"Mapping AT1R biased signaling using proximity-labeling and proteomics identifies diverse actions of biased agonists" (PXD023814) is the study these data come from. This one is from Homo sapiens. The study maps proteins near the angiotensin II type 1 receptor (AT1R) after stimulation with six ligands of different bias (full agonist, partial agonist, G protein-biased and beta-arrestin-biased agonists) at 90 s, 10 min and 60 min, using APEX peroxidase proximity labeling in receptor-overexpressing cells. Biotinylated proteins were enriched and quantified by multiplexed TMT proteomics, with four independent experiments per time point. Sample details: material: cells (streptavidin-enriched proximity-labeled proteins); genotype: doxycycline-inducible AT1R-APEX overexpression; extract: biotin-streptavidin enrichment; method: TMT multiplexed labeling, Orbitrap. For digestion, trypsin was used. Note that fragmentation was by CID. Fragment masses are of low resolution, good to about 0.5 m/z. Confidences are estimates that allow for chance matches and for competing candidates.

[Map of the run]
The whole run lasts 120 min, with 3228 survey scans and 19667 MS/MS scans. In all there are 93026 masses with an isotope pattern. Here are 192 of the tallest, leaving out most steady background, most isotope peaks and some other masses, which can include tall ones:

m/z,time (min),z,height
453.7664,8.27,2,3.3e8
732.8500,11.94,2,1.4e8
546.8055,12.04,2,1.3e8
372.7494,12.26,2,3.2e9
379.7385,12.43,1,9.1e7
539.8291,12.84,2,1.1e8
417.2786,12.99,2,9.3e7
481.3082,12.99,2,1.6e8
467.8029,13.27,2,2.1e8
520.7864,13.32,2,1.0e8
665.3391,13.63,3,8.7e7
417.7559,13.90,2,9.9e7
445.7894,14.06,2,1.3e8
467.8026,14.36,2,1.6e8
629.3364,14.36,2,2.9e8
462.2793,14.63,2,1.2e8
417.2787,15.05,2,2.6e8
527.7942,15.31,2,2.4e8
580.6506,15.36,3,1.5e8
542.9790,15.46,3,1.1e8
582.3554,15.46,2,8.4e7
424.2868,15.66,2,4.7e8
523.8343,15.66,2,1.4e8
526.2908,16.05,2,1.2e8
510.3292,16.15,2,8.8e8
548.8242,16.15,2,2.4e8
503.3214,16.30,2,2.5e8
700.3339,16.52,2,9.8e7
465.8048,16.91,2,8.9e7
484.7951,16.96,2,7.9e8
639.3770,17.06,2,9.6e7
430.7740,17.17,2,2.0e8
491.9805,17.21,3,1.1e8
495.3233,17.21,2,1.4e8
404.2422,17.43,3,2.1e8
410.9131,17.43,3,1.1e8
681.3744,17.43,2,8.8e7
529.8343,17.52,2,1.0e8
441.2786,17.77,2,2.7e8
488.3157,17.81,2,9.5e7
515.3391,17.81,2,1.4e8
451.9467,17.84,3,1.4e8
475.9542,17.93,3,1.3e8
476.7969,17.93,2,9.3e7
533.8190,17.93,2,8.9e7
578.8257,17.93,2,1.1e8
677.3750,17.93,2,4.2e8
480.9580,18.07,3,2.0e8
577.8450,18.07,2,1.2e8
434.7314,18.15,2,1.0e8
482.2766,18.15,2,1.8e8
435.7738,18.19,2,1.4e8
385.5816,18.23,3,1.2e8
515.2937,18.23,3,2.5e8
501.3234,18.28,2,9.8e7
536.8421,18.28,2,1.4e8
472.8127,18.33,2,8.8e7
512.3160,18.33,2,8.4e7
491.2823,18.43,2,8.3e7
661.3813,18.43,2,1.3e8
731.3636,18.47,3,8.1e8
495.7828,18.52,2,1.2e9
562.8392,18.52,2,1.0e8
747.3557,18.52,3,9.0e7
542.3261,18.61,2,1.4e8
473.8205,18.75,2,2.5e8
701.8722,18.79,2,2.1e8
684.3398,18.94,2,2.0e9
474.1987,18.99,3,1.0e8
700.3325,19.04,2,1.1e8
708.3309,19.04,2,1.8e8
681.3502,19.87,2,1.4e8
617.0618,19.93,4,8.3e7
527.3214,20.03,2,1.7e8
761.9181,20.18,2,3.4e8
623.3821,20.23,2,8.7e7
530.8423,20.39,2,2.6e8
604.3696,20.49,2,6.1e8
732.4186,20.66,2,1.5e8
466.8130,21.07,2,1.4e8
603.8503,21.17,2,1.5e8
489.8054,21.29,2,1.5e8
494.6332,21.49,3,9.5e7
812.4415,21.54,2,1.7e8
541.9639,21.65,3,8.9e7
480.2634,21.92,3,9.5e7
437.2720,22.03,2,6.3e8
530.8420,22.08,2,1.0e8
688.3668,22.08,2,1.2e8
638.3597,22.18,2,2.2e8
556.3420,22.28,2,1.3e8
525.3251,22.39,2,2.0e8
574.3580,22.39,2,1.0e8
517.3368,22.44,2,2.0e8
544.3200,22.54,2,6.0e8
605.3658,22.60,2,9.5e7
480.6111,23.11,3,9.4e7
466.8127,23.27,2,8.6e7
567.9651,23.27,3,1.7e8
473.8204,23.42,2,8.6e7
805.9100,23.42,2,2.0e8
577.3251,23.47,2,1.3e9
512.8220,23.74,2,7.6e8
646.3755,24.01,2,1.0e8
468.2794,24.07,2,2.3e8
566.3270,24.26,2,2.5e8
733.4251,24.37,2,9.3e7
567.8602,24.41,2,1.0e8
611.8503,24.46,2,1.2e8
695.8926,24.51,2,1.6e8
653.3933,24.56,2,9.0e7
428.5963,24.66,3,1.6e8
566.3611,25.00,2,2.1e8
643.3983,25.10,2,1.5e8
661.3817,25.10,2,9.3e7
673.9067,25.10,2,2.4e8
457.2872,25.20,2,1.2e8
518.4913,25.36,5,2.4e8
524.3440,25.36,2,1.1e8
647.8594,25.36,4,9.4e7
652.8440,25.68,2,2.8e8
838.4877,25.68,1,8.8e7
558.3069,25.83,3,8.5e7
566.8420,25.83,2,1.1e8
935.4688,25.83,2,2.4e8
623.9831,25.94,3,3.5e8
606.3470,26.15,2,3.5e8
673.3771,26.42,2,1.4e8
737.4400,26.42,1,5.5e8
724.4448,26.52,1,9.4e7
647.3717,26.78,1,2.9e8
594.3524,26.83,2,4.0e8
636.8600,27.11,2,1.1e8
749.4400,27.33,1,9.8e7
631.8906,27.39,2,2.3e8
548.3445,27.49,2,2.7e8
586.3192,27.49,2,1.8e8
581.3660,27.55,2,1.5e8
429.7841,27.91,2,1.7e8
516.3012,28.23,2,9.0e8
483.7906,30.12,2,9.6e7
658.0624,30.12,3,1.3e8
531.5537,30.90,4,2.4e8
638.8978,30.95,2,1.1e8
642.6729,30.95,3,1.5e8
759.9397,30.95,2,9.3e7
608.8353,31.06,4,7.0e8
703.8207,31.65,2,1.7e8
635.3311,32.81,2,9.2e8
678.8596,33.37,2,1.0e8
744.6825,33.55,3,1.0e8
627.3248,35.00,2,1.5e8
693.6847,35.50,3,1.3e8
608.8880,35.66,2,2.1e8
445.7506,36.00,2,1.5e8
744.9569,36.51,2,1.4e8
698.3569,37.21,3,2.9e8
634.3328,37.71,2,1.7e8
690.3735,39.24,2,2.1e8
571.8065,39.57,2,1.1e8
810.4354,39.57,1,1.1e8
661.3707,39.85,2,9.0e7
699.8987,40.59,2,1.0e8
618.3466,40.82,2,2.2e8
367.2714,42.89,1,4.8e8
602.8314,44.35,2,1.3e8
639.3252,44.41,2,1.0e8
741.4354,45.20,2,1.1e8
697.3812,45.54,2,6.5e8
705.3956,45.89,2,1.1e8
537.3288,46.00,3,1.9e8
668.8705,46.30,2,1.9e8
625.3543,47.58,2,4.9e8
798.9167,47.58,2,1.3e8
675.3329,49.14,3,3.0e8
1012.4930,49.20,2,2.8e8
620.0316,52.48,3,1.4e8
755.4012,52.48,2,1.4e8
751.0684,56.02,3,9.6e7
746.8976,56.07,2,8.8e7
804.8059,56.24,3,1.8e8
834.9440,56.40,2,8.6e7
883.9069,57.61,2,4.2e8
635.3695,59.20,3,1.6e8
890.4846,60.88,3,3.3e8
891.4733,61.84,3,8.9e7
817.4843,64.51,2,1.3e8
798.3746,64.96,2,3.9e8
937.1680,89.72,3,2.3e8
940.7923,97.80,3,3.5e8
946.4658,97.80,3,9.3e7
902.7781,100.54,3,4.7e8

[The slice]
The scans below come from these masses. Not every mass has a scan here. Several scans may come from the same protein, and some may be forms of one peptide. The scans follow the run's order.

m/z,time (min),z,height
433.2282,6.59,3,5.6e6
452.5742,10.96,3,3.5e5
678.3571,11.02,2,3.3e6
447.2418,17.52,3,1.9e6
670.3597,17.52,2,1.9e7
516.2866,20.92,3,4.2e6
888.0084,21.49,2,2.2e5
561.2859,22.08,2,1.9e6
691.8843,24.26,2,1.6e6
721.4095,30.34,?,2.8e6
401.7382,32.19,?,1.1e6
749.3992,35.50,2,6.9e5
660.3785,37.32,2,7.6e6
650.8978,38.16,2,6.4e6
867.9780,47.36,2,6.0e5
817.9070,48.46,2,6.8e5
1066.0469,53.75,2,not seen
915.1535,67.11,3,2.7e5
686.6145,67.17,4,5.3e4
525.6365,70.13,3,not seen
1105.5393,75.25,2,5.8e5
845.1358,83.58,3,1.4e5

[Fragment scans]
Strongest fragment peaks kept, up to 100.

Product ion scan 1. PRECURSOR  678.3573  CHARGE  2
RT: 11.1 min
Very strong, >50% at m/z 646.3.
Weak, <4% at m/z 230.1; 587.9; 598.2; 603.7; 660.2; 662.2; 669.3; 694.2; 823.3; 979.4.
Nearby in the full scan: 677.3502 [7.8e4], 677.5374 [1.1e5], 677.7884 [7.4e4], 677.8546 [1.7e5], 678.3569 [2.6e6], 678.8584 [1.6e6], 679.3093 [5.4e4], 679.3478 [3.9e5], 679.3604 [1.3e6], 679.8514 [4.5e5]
Call: (+229.16)-M(+15.99)GVEGC(+57.02)TK(+229.16)
Estimated probability: 90%
Source protein: CD81 antigen (CD81, P60033)
Matched peaks:
662.2 → b_4
669.3 → p-H2O^2
694.2 → y_4

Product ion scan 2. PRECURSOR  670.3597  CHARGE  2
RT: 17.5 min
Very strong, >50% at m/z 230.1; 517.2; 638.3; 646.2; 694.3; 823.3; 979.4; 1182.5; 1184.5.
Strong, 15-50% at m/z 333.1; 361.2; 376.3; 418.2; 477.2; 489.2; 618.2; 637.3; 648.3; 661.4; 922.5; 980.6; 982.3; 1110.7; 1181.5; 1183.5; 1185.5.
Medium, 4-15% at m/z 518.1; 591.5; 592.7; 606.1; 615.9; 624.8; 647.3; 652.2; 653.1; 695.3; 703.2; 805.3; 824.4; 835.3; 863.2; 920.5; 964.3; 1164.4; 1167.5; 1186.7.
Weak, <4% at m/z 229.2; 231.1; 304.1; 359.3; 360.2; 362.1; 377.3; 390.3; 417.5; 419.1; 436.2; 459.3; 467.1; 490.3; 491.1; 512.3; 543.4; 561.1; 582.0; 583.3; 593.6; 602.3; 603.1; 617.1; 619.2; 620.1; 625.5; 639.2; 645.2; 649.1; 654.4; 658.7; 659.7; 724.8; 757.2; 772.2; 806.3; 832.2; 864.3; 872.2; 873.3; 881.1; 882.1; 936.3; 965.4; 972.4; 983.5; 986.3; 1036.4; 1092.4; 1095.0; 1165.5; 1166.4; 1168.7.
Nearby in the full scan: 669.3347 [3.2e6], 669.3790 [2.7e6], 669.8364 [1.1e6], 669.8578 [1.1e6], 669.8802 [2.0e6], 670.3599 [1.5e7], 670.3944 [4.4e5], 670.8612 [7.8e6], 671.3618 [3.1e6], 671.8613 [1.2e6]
Call: (+229.16)-MGVEGC(+57.02)TK(+229.16)
Estimated probability: 99%
Source protein: CD81 antigen (CD81, P60033)
Matched peaks:
333.1 → a_1
359.3 → y_1-NH3
361.2 → b_1
362.1 → b_1 M+1
376.3 → y_1
377.3 → y_1 M+1
390.3 → a_2
418.2 → b_2
419.1 → b_2 M+1
459.3 → y_2-H2O
477.2 → y_2
489.2 → a_3
517.2 → b_3
518.1 → b_3 M+1
637.3 → y_3
646.2 → b_4
647.3 → b_4 M+1
661.4 → p-H2O^2
694.3 → y_4
695.3 → y_4 M+1
703.2 → b_5
805.3 → y_5-H2O
823.3 → y_5
824.4 → y_5 M+1
863.2 → b_6
864.3 → b_6 M+1
922.5 → y_6
964.3 → b_7
965.4 → b_7 M+1
979.4 → y_7
980.6 → y_7 M+1

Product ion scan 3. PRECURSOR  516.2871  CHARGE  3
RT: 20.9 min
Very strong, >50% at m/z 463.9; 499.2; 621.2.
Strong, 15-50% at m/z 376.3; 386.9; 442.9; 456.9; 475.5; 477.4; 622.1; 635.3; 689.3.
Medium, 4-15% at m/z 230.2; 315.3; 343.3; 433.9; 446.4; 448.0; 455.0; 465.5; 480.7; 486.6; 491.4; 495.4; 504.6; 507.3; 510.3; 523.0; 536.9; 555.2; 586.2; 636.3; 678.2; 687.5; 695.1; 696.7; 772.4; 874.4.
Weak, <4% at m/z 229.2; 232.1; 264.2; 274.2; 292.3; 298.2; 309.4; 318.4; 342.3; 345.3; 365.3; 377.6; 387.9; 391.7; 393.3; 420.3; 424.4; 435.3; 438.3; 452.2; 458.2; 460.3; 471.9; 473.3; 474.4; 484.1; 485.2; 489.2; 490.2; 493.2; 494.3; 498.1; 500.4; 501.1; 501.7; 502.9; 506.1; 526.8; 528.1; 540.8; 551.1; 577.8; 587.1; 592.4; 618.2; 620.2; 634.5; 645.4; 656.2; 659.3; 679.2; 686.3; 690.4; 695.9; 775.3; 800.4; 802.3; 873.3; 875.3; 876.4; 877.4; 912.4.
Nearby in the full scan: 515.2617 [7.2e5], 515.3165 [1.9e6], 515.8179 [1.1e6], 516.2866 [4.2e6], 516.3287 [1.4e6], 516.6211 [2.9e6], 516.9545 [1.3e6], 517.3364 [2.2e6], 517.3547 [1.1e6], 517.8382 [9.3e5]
Call: (+229.16)-YIDGPHC(+57.02)VK(+229.16)
Estimated probability: 99%
Source protein: Epidermal growth factor receptor (EGFR, P00533)
Matched peaks:
376.3 → y_1
386.9 → y_4^2
393.3 → b_1
448.0 → b_6-H2O^2
456.9 → b_6^2
463.9 → y_6^2
475.5 → y_2
506.1 → b_2
510.3 → p-H2O^3
536.9 → b_7^2
621.2 → b_3
622.1 → b_3 M+1
635.3 → y_3
636.3 → y_3 M+1
678.2 → b_4
679.2 → b_4 M+1
772.4 → y_4
775.3 → b_5

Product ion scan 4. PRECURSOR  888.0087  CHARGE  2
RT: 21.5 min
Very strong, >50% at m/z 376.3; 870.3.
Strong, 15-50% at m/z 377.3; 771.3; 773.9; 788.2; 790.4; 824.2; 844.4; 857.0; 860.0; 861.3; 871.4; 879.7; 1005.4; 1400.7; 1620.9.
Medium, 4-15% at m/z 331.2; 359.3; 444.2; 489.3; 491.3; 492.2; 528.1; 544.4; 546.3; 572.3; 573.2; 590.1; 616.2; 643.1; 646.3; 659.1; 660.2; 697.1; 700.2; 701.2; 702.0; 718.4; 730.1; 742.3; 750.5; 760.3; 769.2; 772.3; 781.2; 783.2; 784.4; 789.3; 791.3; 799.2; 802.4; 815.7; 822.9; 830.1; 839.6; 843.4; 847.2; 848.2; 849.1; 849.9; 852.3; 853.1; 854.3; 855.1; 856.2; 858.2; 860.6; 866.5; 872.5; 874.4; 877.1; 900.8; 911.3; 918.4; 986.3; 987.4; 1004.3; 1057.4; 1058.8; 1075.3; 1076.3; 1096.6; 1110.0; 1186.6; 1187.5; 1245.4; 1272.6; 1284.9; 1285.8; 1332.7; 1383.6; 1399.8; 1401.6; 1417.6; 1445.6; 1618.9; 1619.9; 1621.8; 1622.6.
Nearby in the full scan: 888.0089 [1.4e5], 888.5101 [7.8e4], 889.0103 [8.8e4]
Call: (+229.16)-TLQQASQAQVDK(+229.16)
Estimated probability: 99%
Source protein: Importin subunit beta-1 (KPNB1, Q14974)
Matched peaks:
331.2 → b_1
376.3 → y_1
377.3 → y_1 M+1
444.2 → b_2
491.3 → y_2
544.4 → a_3
572.3 → b_3
590.1 → y_3
700.2 → b_4
718.4 → y_4
771.3 → b_5
879.7 → p-NH3^2
1004.3 → y_7
1057.4 → b_8
1186.6 → y_9-NH3
1399.8 → b_11

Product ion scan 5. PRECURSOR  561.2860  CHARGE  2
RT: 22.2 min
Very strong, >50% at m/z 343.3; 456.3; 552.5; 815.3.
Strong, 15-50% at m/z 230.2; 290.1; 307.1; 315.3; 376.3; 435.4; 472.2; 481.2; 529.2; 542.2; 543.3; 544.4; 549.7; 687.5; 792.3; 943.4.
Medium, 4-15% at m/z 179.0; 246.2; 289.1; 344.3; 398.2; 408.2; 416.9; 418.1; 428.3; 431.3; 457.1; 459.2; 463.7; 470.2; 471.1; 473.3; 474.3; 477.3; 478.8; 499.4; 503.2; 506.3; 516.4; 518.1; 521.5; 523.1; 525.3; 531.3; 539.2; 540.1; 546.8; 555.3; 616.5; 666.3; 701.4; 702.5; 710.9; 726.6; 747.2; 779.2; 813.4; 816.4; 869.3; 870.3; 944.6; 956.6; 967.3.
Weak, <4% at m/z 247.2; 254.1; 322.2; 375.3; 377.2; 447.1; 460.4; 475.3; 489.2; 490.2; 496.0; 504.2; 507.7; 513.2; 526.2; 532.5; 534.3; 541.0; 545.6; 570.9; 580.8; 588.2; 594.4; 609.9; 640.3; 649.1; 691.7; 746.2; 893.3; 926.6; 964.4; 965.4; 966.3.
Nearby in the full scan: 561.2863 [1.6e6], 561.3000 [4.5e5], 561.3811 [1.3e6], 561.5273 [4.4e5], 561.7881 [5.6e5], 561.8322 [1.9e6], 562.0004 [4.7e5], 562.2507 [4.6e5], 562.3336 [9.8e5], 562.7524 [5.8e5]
Call: (+229.16)-IIC(+57.02)AQQC(+57.02)
Estimated probability: 99%
Source protein: Epidermal growth factor receptor (EGFR, P00533)
Matched peaks:
179.0 → y_1
289.1 → y_2-H2O
290.1 → y_2-NH3
307.1 → y_2
315.3 → a_1
343.3 → b_1
428.3 → a_2
435.4 → y_3
456.3 → b_2
457.1 → b_2 M+1
506.3 → y_4
552.5 → p-H2O^2
616.5 → b_3
666.3 → y_5
687.5 → b_4
815.3 → b_5
816.4 → b_5 M+1
926.6 → b_6-NH3
943.4 → b_6
944.6 → b_6 M+1

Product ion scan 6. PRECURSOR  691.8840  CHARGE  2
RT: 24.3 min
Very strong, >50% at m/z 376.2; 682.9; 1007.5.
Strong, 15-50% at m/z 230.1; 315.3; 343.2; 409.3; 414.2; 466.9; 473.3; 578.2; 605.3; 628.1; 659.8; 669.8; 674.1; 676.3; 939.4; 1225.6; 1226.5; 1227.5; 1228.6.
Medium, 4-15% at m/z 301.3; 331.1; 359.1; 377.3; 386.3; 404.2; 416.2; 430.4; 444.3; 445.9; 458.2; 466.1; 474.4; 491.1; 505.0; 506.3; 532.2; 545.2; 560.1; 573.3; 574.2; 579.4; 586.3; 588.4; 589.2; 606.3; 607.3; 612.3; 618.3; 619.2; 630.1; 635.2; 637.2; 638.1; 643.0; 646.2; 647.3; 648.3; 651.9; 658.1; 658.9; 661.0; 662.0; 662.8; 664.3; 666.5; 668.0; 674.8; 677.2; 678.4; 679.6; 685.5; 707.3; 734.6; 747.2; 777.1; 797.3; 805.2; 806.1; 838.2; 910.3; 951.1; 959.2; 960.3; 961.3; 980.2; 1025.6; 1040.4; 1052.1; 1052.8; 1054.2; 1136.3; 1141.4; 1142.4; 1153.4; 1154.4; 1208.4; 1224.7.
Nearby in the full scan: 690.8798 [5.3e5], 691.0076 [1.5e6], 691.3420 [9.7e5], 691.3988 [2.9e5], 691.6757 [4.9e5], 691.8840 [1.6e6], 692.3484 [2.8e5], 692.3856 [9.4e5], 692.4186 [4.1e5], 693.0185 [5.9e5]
Call: (+229.16)-TLTMESDK(+229.16)
Estimated probability: 99%
Source protein: Clathrin heavy chain 1 (CLTC, Q00610) (or a close relative)
Matched peaks:
331.1 → b_1
376.2 → y_1
377.3 → y_1 M+1
416.2 → a_2
444.3 → b_2
473.3 → y_2-H2O
474.4 → y_2-H2O M+1
545.2 → b_3
578.2 → y_3
579.4 → y_3 M+1
676.3 → b_4
682.9 → p-H2O^2
707.3 → y_4
838.2 → y_5
939.4 → y_6
1007.5 → b_7

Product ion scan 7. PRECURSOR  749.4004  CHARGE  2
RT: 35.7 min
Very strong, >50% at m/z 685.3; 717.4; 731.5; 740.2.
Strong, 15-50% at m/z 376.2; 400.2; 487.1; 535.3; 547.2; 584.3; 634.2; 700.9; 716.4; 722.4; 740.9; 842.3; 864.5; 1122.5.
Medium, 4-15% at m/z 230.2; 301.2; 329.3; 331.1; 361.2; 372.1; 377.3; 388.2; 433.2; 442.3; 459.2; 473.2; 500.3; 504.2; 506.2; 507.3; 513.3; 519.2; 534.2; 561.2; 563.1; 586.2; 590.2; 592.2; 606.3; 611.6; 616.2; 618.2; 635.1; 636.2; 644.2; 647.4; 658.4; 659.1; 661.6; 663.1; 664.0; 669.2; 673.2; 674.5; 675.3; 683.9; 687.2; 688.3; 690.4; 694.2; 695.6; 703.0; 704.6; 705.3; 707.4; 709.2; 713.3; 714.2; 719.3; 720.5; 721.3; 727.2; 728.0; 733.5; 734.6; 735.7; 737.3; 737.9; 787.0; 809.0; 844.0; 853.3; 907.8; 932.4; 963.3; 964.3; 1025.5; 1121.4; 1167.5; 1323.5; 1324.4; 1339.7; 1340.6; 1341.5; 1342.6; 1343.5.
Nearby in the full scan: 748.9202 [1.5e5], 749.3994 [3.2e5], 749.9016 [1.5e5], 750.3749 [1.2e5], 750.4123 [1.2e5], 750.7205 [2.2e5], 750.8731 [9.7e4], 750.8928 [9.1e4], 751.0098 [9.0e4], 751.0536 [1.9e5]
Call: (+229.16)-TGFVPSNYVER
Estimated probability: 50%
Source protein: SH2/SH3 adapter protein NCK1 (NCK1, P16333), if the peptide is right
Matched peaks:
331.1 → b_1
388.2 → b_2
535.3 → b_3
584.3 → y_10^2
606.3 → a_4
616.2 → b_4-H2O
634.2 → b_4
635.1 → b_4 M+1
713.3 → b_5-H2O
731.5 → b_5
740.2 → p-H2O^2
864.5 → y_7
932.4 → b_7
963.3 → y_8
964.3 → y_8 M+1
1167.5 → y_10

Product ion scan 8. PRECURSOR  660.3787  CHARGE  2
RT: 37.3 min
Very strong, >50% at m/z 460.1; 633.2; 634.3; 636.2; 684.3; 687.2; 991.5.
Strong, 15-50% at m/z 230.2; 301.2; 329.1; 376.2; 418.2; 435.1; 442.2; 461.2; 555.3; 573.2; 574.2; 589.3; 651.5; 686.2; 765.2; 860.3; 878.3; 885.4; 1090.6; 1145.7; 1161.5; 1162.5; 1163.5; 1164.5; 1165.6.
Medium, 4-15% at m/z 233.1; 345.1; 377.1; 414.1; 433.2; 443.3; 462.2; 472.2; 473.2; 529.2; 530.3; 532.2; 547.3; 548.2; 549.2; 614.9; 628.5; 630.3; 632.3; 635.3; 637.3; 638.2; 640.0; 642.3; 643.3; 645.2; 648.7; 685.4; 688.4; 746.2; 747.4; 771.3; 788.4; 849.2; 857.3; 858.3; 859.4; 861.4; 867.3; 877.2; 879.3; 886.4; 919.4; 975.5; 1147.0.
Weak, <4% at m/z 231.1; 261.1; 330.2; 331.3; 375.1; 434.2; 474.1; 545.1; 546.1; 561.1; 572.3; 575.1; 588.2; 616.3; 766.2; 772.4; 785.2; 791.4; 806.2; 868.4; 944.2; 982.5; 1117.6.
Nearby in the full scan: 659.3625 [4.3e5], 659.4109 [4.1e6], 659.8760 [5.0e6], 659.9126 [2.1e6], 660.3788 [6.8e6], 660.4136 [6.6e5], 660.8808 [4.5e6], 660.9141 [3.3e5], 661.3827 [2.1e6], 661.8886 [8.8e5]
Call: (+229.16)-VLLESNPYR
Estimated probability: 99%
Source protein: Clathrin heavy chain 1 (CLTC, Q00610)
Matched peaks:
301.2 → a_1
329.1 → b_1
414.1 → a_2
418.2 → y_3-NH3
435.1 → y_3
442.2 → b_2
443.3 → b_2 M+1
532.2 → y_4-NH3
549.2 → y_4
555.3 → b_3
636.2 → y_5
637.3 → y_5 M+1
651.5 → p-H2O^2
684.3 → b_4
685.4 → b_4 M+1
765.2 → y_6
766.2 → y_6 M+1
771.3 → b_5
772.4 → b_5 M+1
860.3 → y_7-H2O
861.4 → y_7-H2O M+1
867.3 → b_6-H2O
878.3 → y_7
879.3 → y_7 M+1
885.4 → b_6
886.4 → b_6 M+1
982.5 → b_7
991.5 → y_8
1145.7 → b_8

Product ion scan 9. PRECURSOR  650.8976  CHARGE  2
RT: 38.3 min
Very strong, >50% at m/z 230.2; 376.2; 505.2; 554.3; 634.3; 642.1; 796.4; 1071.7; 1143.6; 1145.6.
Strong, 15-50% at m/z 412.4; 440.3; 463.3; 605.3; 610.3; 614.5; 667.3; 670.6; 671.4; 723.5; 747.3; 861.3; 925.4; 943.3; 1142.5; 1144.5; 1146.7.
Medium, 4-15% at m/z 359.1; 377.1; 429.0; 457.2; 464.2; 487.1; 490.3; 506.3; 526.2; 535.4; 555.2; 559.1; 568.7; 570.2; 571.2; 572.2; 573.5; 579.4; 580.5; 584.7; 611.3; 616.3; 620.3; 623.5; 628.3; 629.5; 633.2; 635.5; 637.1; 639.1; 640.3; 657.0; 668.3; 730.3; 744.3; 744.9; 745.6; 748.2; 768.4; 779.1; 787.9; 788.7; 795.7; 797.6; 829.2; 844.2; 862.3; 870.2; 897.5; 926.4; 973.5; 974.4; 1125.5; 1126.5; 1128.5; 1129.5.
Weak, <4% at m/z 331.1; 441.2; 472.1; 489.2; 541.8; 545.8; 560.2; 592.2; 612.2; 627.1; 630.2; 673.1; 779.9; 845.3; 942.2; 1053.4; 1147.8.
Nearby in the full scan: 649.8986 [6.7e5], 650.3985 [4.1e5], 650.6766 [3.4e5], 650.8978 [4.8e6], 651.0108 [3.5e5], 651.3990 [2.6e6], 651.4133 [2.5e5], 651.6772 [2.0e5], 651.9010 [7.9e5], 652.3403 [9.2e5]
Call: (+229.16)-PLNLEEK(+229.16)
Estimated probability: 99%
Source protein: Eukaryotic translation initiation factor 4 gamma 1 (EIF4G1, Q04637)
Matched peaks:
359.1 → y_1-NH3
376.2 → y_1
377.1 → y_1 M+1
440.3 → b_2
441.2 → b_2 M+1
505.2 → y_2
506.3 → y_2 M+1
526.2 → a_3
554.3 → b_3
555.2 → b_3 M+1
616.3 → y_3-H2O
634.3 → y_3
635.5 → y_3 M+1
642.1 → p-H2O^2
667.3 → b_4
668.3 → b_4 M+1
730.3 → y_4-NH3
747.3 → y_4
748.2 → y_4 M+1
768.4 → a_5
796.4 → b_5
861.3 → y_5
862.3 → y_5 M+1
897.5 → a_6
925.4 → b_6
926.4 → b_6 M+1
974.4 → y_6

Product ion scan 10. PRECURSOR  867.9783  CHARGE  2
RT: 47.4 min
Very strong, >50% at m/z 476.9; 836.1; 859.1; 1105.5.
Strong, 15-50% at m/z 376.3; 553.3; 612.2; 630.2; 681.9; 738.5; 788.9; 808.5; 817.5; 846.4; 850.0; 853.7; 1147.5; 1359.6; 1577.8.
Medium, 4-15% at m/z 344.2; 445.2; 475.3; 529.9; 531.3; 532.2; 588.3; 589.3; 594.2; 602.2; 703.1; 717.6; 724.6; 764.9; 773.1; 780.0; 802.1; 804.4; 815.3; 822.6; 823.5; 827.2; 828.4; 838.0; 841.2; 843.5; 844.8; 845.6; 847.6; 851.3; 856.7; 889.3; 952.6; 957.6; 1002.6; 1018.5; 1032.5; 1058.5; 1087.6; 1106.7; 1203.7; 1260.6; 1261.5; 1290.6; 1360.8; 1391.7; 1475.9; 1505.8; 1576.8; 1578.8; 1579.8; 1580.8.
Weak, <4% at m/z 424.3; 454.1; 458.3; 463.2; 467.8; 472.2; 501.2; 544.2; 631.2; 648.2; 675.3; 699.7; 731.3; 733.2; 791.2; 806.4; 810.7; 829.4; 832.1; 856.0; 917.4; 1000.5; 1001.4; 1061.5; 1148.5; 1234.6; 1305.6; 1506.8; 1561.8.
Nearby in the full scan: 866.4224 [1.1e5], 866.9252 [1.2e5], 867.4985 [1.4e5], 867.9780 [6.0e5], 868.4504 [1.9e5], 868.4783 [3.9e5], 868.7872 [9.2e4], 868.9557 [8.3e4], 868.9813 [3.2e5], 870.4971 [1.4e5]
Call: (+229.16)-NTSGNWEELVK(+229.16)
Estimated probability: 99%
Source protein: Clathrin heavy chain 1 (CLTC, Q00610)
Matched peaks:
344.2 → b_1
376.3 → y_1
445.2 → b_2
458.3 → y_2-NH3
475.3 → y_2
532.2 → b_3
588.3 → y_3
589.3 → b_4
717.6 → y_4
846.4 → y_5
847.6 → y_5 M+1
859.1 → p-H2O^2
1000.5 → b_7-H2O
1018.5 → b_7
1032.5 → y_6
1147.5 → b_8
1148.5 → b_8 M+1
1203.7 → y_8
1260.6 → b_9
1261.5 → b_9 M+1
1290.6 → y_9
1359.6 → b_10
1391.7 → y_10

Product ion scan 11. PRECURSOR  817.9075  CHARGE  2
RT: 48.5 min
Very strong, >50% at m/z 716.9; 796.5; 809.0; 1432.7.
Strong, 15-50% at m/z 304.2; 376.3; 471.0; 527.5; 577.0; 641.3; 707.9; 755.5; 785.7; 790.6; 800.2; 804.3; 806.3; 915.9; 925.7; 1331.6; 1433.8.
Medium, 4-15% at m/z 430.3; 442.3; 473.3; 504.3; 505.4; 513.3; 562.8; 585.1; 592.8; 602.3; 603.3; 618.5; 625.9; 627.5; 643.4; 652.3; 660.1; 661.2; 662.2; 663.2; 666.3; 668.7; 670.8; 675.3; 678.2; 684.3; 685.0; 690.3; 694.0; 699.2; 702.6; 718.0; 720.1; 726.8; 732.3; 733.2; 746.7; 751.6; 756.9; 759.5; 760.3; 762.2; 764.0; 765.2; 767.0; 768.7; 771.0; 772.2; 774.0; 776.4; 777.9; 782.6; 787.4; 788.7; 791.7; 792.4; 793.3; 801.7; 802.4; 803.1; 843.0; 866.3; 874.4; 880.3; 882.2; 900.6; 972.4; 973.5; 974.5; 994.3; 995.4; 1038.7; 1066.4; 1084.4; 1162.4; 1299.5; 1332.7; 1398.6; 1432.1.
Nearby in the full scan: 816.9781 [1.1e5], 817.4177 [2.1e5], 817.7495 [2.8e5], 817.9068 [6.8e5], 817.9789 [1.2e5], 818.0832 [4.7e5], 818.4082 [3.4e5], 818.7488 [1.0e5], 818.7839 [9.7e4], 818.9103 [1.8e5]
Call: (+229.16)-LQGINC(+57.02)GPDFTPS
Estimated probability: 99%
Source protein: Eukaryotic translation initiation factor 4 gamma 1 (EIF4G1, Q04637)
Matched peaks:
304.2 → y_3
641.3 → b_4
663.2 → y_6
720.1 → y_7
755.5 → b_5
809.0 → p-H2O^2
880.3 → y_8
972.4 → b_7
973.5 → b_7 M+1
994.3 → y_9
995.4 → y_9 M+1
1331.6 → b_10
1332.7 → b_10 M+1
1432.7 → b_11
1433.8 → b_11 M+1

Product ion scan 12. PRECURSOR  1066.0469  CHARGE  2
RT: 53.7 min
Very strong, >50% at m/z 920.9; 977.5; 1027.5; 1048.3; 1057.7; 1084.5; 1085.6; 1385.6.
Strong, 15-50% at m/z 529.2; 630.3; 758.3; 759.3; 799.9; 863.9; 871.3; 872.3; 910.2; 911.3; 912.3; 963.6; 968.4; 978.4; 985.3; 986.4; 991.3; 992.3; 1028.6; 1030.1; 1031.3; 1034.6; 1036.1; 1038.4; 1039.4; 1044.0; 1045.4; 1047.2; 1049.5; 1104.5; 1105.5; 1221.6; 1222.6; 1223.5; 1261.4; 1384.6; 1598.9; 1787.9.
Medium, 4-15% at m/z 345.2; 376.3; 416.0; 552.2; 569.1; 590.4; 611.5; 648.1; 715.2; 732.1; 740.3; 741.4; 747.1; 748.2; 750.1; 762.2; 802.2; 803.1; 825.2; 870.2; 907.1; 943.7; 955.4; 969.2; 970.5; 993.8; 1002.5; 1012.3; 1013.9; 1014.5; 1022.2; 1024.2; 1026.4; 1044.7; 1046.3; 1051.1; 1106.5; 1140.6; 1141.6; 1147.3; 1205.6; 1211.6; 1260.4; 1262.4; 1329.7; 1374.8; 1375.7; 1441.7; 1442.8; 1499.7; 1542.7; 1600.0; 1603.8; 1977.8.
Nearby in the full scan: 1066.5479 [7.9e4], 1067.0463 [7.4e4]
Call: (+229.16)-DALTQINVHYGGVQNLC(+57.02)
Estimated probability: 99%
Source protein: Plasma membrane calcium-transporting ATPase 4 (ATP2B4, P23634)
Matched peaks:
345.2 → b_1
416.0 → b_2
529.2 → b_3
630.3 → b_4
740.3 → b_5-H2O
758.3 → b_5
759.3 → b_5 M+1
871.3 → b_6
910.2 → y_8
920.9 → b_15^2
968.4 → b_7-NH3
977.5 → b_16^2
1047.2 → y_9
1057.7 → p-NH3^2
1084.5 → b_8
1221.6 → b_9
1260.4 → y_11
1384.6 → b_10
1441.7 → b_11

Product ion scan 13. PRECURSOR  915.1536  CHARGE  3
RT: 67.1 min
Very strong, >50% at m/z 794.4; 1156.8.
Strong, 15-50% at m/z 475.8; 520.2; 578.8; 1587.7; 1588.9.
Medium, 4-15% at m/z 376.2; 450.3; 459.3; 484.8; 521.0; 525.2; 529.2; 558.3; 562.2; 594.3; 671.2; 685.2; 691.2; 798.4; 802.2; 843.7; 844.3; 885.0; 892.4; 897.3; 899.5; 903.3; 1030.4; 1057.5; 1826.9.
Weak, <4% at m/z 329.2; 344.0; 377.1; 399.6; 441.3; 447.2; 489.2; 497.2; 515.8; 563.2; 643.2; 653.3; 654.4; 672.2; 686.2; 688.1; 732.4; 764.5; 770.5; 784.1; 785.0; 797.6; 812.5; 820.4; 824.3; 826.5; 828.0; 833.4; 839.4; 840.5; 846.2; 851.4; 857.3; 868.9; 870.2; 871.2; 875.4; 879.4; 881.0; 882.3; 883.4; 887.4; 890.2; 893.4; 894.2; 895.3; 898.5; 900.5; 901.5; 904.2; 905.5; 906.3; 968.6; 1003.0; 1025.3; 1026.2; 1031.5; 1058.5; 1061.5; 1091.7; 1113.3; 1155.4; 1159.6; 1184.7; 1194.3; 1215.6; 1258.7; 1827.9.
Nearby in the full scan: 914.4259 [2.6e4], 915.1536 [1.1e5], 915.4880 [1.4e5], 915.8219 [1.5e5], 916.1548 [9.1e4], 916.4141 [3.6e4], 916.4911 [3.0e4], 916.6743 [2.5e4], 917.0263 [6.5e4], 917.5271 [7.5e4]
Call: (+229.16)-VPVC(+57.02)LTSAVPDC(+57.02)GQLPEESVK(+229.16)
Estimated probability: 99%
Source protein: Cell adhesion molecule-related/down-regulated by oncogenes (CDON, Q4KMG0)
Matched peaks:
329.2 → b_1
376.2 → y_1
377.1 → y_1 M+1
459.3 → y_6^2
497.2 → a_3
515.8 → y_7^2
525.2 → b_3
562.2 → y_3
563.2 → y_3 M+1
578.8 → b_9^2
685.2 → b_4 or b_11^2
691.2 → y_4
794.4 → y_12^2
798.4 → b_5
820.4 → y_5
857.3 → b_14^2
879.4 → y_14^2
899.5 → b_6
900.5 → b_6 M+1
1030.4 → y_7
1031.5 → y_7 M+1
1057.5 → b_8
1058.5 → b_8 M+1
1156.8 → b_9
1159.6 → y_19^2
1215.6 → y_9
1587.7 → y_12
1588.9 → y_12 M+1
1826.9 → b_15
1827.9 → b_15 M+1

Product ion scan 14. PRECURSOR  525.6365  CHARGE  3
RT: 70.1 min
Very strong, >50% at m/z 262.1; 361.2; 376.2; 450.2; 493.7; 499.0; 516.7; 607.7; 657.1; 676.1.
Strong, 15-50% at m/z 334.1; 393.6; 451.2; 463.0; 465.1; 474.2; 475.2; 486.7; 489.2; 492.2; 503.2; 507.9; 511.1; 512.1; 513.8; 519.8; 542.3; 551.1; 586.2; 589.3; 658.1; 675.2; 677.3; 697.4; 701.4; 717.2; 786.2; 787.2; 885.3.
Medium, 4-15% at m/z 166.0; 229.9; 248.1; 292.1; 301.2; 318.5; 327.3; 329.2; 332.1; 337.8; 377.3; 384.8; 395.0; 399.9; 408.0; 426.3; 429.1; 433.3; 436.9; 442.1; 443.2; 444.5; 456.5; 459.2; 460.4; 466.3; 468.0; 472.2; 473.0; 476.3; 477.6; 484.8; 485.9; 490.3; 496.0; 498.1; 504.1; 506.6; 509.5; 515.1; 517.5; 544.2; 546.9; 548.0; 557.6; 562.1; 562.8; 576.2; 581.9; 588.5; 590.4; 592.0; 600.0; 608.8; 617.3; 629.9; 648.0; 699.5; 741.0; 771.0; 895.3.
Call: (+229.16)-VGSIAELSDLVSR
Estimated probability: 99%
Source protein: Ankyrin repeat- and BTB/POZ domain-containing protein 3 (ABTB3, A6QL63)
Matched peaks:
262.1 → y_2
301.2 → a_1
329.2 → b_1
361.2 → y_3
384.8 → b_6-H2O^2
393.6 → b_6^2
395.0 → y_7^2
450.2 → b_7^2
474.2 → y_4
484.8 → b_8-H2O^2
493.7 → b_8^2
519.8 → p-H2O^3
542.3 → b_9-H2O^2
586.2 → b_4
589.3 → y_5
590.4 → y_5 M+1
607.7 → b_10^2
657.1 → b_5 or b_11^2
676.1 → y_6
677.3 → y_6 M+1
786.2 → b_6
787.2 → b_6 M+1

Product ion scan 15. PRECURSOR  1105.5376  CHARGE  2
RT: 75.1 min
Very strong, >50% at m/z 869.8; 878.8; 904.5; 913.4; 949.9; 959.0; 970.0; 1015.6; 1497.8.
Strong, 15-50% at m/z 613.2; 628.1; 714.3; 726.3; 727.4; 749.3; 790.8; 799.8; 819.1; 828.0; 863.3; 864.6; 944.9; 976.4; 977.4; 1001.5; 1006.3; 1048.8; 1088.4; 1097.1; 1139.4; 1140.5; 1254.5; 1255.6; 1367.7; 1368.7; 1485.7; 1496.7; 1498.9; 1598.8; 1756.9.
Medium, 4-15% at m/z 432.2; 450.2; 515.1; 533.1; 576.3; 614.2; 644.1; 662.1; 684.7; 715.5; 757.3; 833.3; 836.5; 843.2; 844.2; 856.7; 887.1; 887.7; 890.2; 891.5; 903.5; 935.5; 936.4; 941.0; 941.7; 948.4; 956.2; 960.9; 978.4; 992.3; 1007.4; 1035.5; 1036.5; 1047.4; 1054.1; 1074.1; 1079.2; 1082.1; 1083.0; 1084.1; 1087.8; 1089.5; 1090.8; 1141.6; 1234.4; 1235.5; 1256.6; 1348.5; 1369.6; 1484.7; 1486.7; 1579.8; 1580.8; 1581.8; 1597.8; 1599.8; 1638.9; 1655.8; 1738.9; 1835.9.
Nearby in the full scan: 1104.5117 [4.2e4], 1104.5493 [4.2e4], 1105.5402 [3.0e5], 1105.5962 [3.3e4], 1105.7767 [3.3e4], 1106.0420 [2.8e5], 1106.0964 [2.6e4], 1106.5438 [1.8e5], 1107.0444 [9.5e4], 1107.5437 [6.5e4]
Call: (+229.16)-YGYIHLYDLETGTC(+57.02)IY
Estimated probability: 99%
Source protein: Clathrin heavy chain 1 (CLTC, Q00610)
Matched peaks:
432.2 → b_2-H2O
450.2 → b_2
613.2 → b_3 or y_5
714.3 → y_6
726.3 → b_4
727.4 → b_4 M+1
799.8 → y_13^2 or b_11^2
828.0 → b_12^2
843.2 → y_7
863.3 → b_5
948.4 → a_6
956.2 → y_8
976.4 → b_6
1139.4 → b_7
1234.4 → y_10
1254.5 → b_8
1367.7 → b_9
1484.7 → y_12
1496.7 → b_10

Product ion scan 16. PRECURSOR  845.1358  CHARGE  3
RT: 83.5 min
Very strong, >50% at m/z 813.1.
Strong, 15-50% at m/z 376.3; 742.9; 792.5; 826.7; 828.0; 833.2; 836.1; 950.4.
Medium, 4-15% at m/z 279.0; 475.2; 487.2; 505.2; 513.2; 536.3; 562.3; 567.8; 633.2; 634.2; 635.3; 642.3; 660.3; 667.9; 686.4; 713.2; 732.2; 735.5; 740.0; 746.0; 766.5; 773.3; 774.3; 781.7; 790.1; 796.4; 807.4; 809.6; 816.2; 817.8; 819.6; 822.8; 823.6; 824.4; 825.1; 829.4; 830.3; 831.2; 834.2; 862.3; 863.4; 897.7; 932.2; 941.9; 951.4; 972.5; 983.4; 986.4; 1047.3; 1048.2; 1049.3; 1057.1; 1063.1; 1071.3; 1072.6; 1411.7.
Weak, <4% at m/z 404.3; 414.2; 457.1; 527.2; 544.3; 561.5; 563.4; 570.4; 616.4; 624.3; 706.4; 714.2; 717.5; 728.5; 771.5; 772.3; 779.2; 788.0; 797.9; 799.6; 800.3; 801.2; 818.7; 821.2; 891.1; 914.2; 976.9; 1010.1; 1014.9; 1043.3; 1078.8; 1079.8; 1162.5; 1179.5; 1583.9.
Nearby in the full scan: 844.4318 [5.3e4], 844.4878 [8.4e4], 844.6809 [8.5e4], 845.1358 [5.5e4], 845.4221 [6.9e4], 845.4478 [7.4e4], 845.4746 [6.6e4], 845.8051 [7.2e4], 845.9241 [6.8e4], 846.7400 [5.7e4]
Call: (+229.16)-SPVFIAQVGQDLVSQTEEK(+229.16)
Estimated probability: 99%
Source protein: G protein-coupled receptor kinase 5 (GRK5, P34947)
Matched peaks:
376.3 → y_1
414.2 → b_2
505.2 → y_2
513.2 → b_3
634.2 → y_3
635.3 → y_3 M+1
642.3 → b_4-H2O
660.3 → b_4
686.4 → b_11^2
735.5 → y_4
742.9 → b_12^2
773.3 → b_5
774.3 → b_5 M+1
792.5 → b_13^2
826.7 → b_14-H2O^2
836.1 → b_14^2
863.4 → y_5
950.4 → y_6
951.4 → y_6 M+1
972.5 → b_7
1071.3 → b_8 or b_18-NH3^2
1162.5 → y_8
1583.9 → b_13

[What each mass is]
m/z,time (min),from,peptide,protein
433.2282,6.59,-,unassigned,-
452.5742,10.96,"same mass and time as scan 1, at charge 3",(+229.16)-M(+15.99)GVEGC(+57.02)TK(+229.16),CD81
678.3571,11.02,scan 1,(+229.16)-M(+15.99)GVEGC(+57.02)TK(+229.16),CD81
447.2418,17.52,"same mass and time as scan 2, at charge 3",(+229.16)-MGVEGC(+57.02)TK(+229.16),CD81
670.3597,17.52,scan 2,(+229.16)-MGVEGC(+57.02)TK(+229.16),CD81
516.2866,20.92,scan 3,(+229.16)-YIDGPHC(+57.02)VK(+229.16),EGFR
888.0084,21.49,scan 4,(+229.16)-TLQQASQAQVDK(+229.16),KPNB1
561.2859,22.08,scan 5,(+229.16)-IIC(+57.02)AQQC(+57.02),EGFR
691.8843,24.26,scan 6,(+229.16)-TLTMESDK(+229.16),CLTC (or a close relative)
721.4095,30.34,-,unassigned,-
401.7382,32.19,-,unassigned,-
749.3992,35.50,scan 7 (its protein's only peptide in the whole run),(+229.16)-TGFVPSNYVER (uncertain),"NCK1, if the peptide is right (rests on one peptide)"
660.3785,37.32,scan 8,(+229.16)-VLLESNPYR,CLTC
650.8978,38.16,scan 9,(+229.16)-PLNLEEK(+229.16),EIF4G1
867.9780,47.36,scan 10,(+229.16)-NTSGNWEELVK(+229.16),CLTC
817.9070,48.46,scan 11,(+229.16)-LQGINC(+57.02)GPDFTPS,EIF4G1
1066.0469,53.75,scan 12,(+229.16)-DALTQINVHYGGVQNLC(+57.02),ATP2B4
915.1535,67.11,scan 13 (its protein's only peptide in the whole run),(+229.16)-VPVC(+57.02)LTSAVPDC(+57.02)GQLPEESVK(+229.16),CDON (rests on one peptide)
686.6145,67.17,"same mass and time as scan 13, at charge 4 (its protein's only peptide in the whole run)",(+229.16)-VPVC(+57.02)LTSAVPDC(+57.02)GQLPEESVK(+229.16),CDON (rests on one peptide)
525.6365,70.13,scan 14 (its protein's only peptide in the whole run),(+229.16)-VGSIAELSDLVSR,ABTB3 (rests on one peptide)
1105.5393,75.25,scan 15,(+229.16)-YGYIHLYDLETGTC(+57.02)IY,CLTC
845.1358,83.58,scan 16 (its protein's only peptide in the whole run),(+229.16)-SPVFIAQVGQDLVSQTEEK(+229.16),GRK5 (rests on one peptide)

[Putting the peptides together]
- Scans 3 and 5: 2 peptides of Epidermal growth factor receptor (EGFR, P00533). These scans cover residues 213-219 and 585-593 of its 1210 residues.
- Scans 6, 8, 10 and 15: 4 peptides of Clathrin heavy chain 1 (CLTC, Q00610). These scans cover residues 29-36, 279-294, 959-967 and 1145-1155 of its 1675 residues. 1 of the peptides could also come from a close relative.
- Scans 9 and 11: 2 peptides of Eukaryotic translation initiation factor 4 gamma 1 (EIF4G1, Q04637). These scans cover residues 603-609 and 657-669 of its 1599 residues.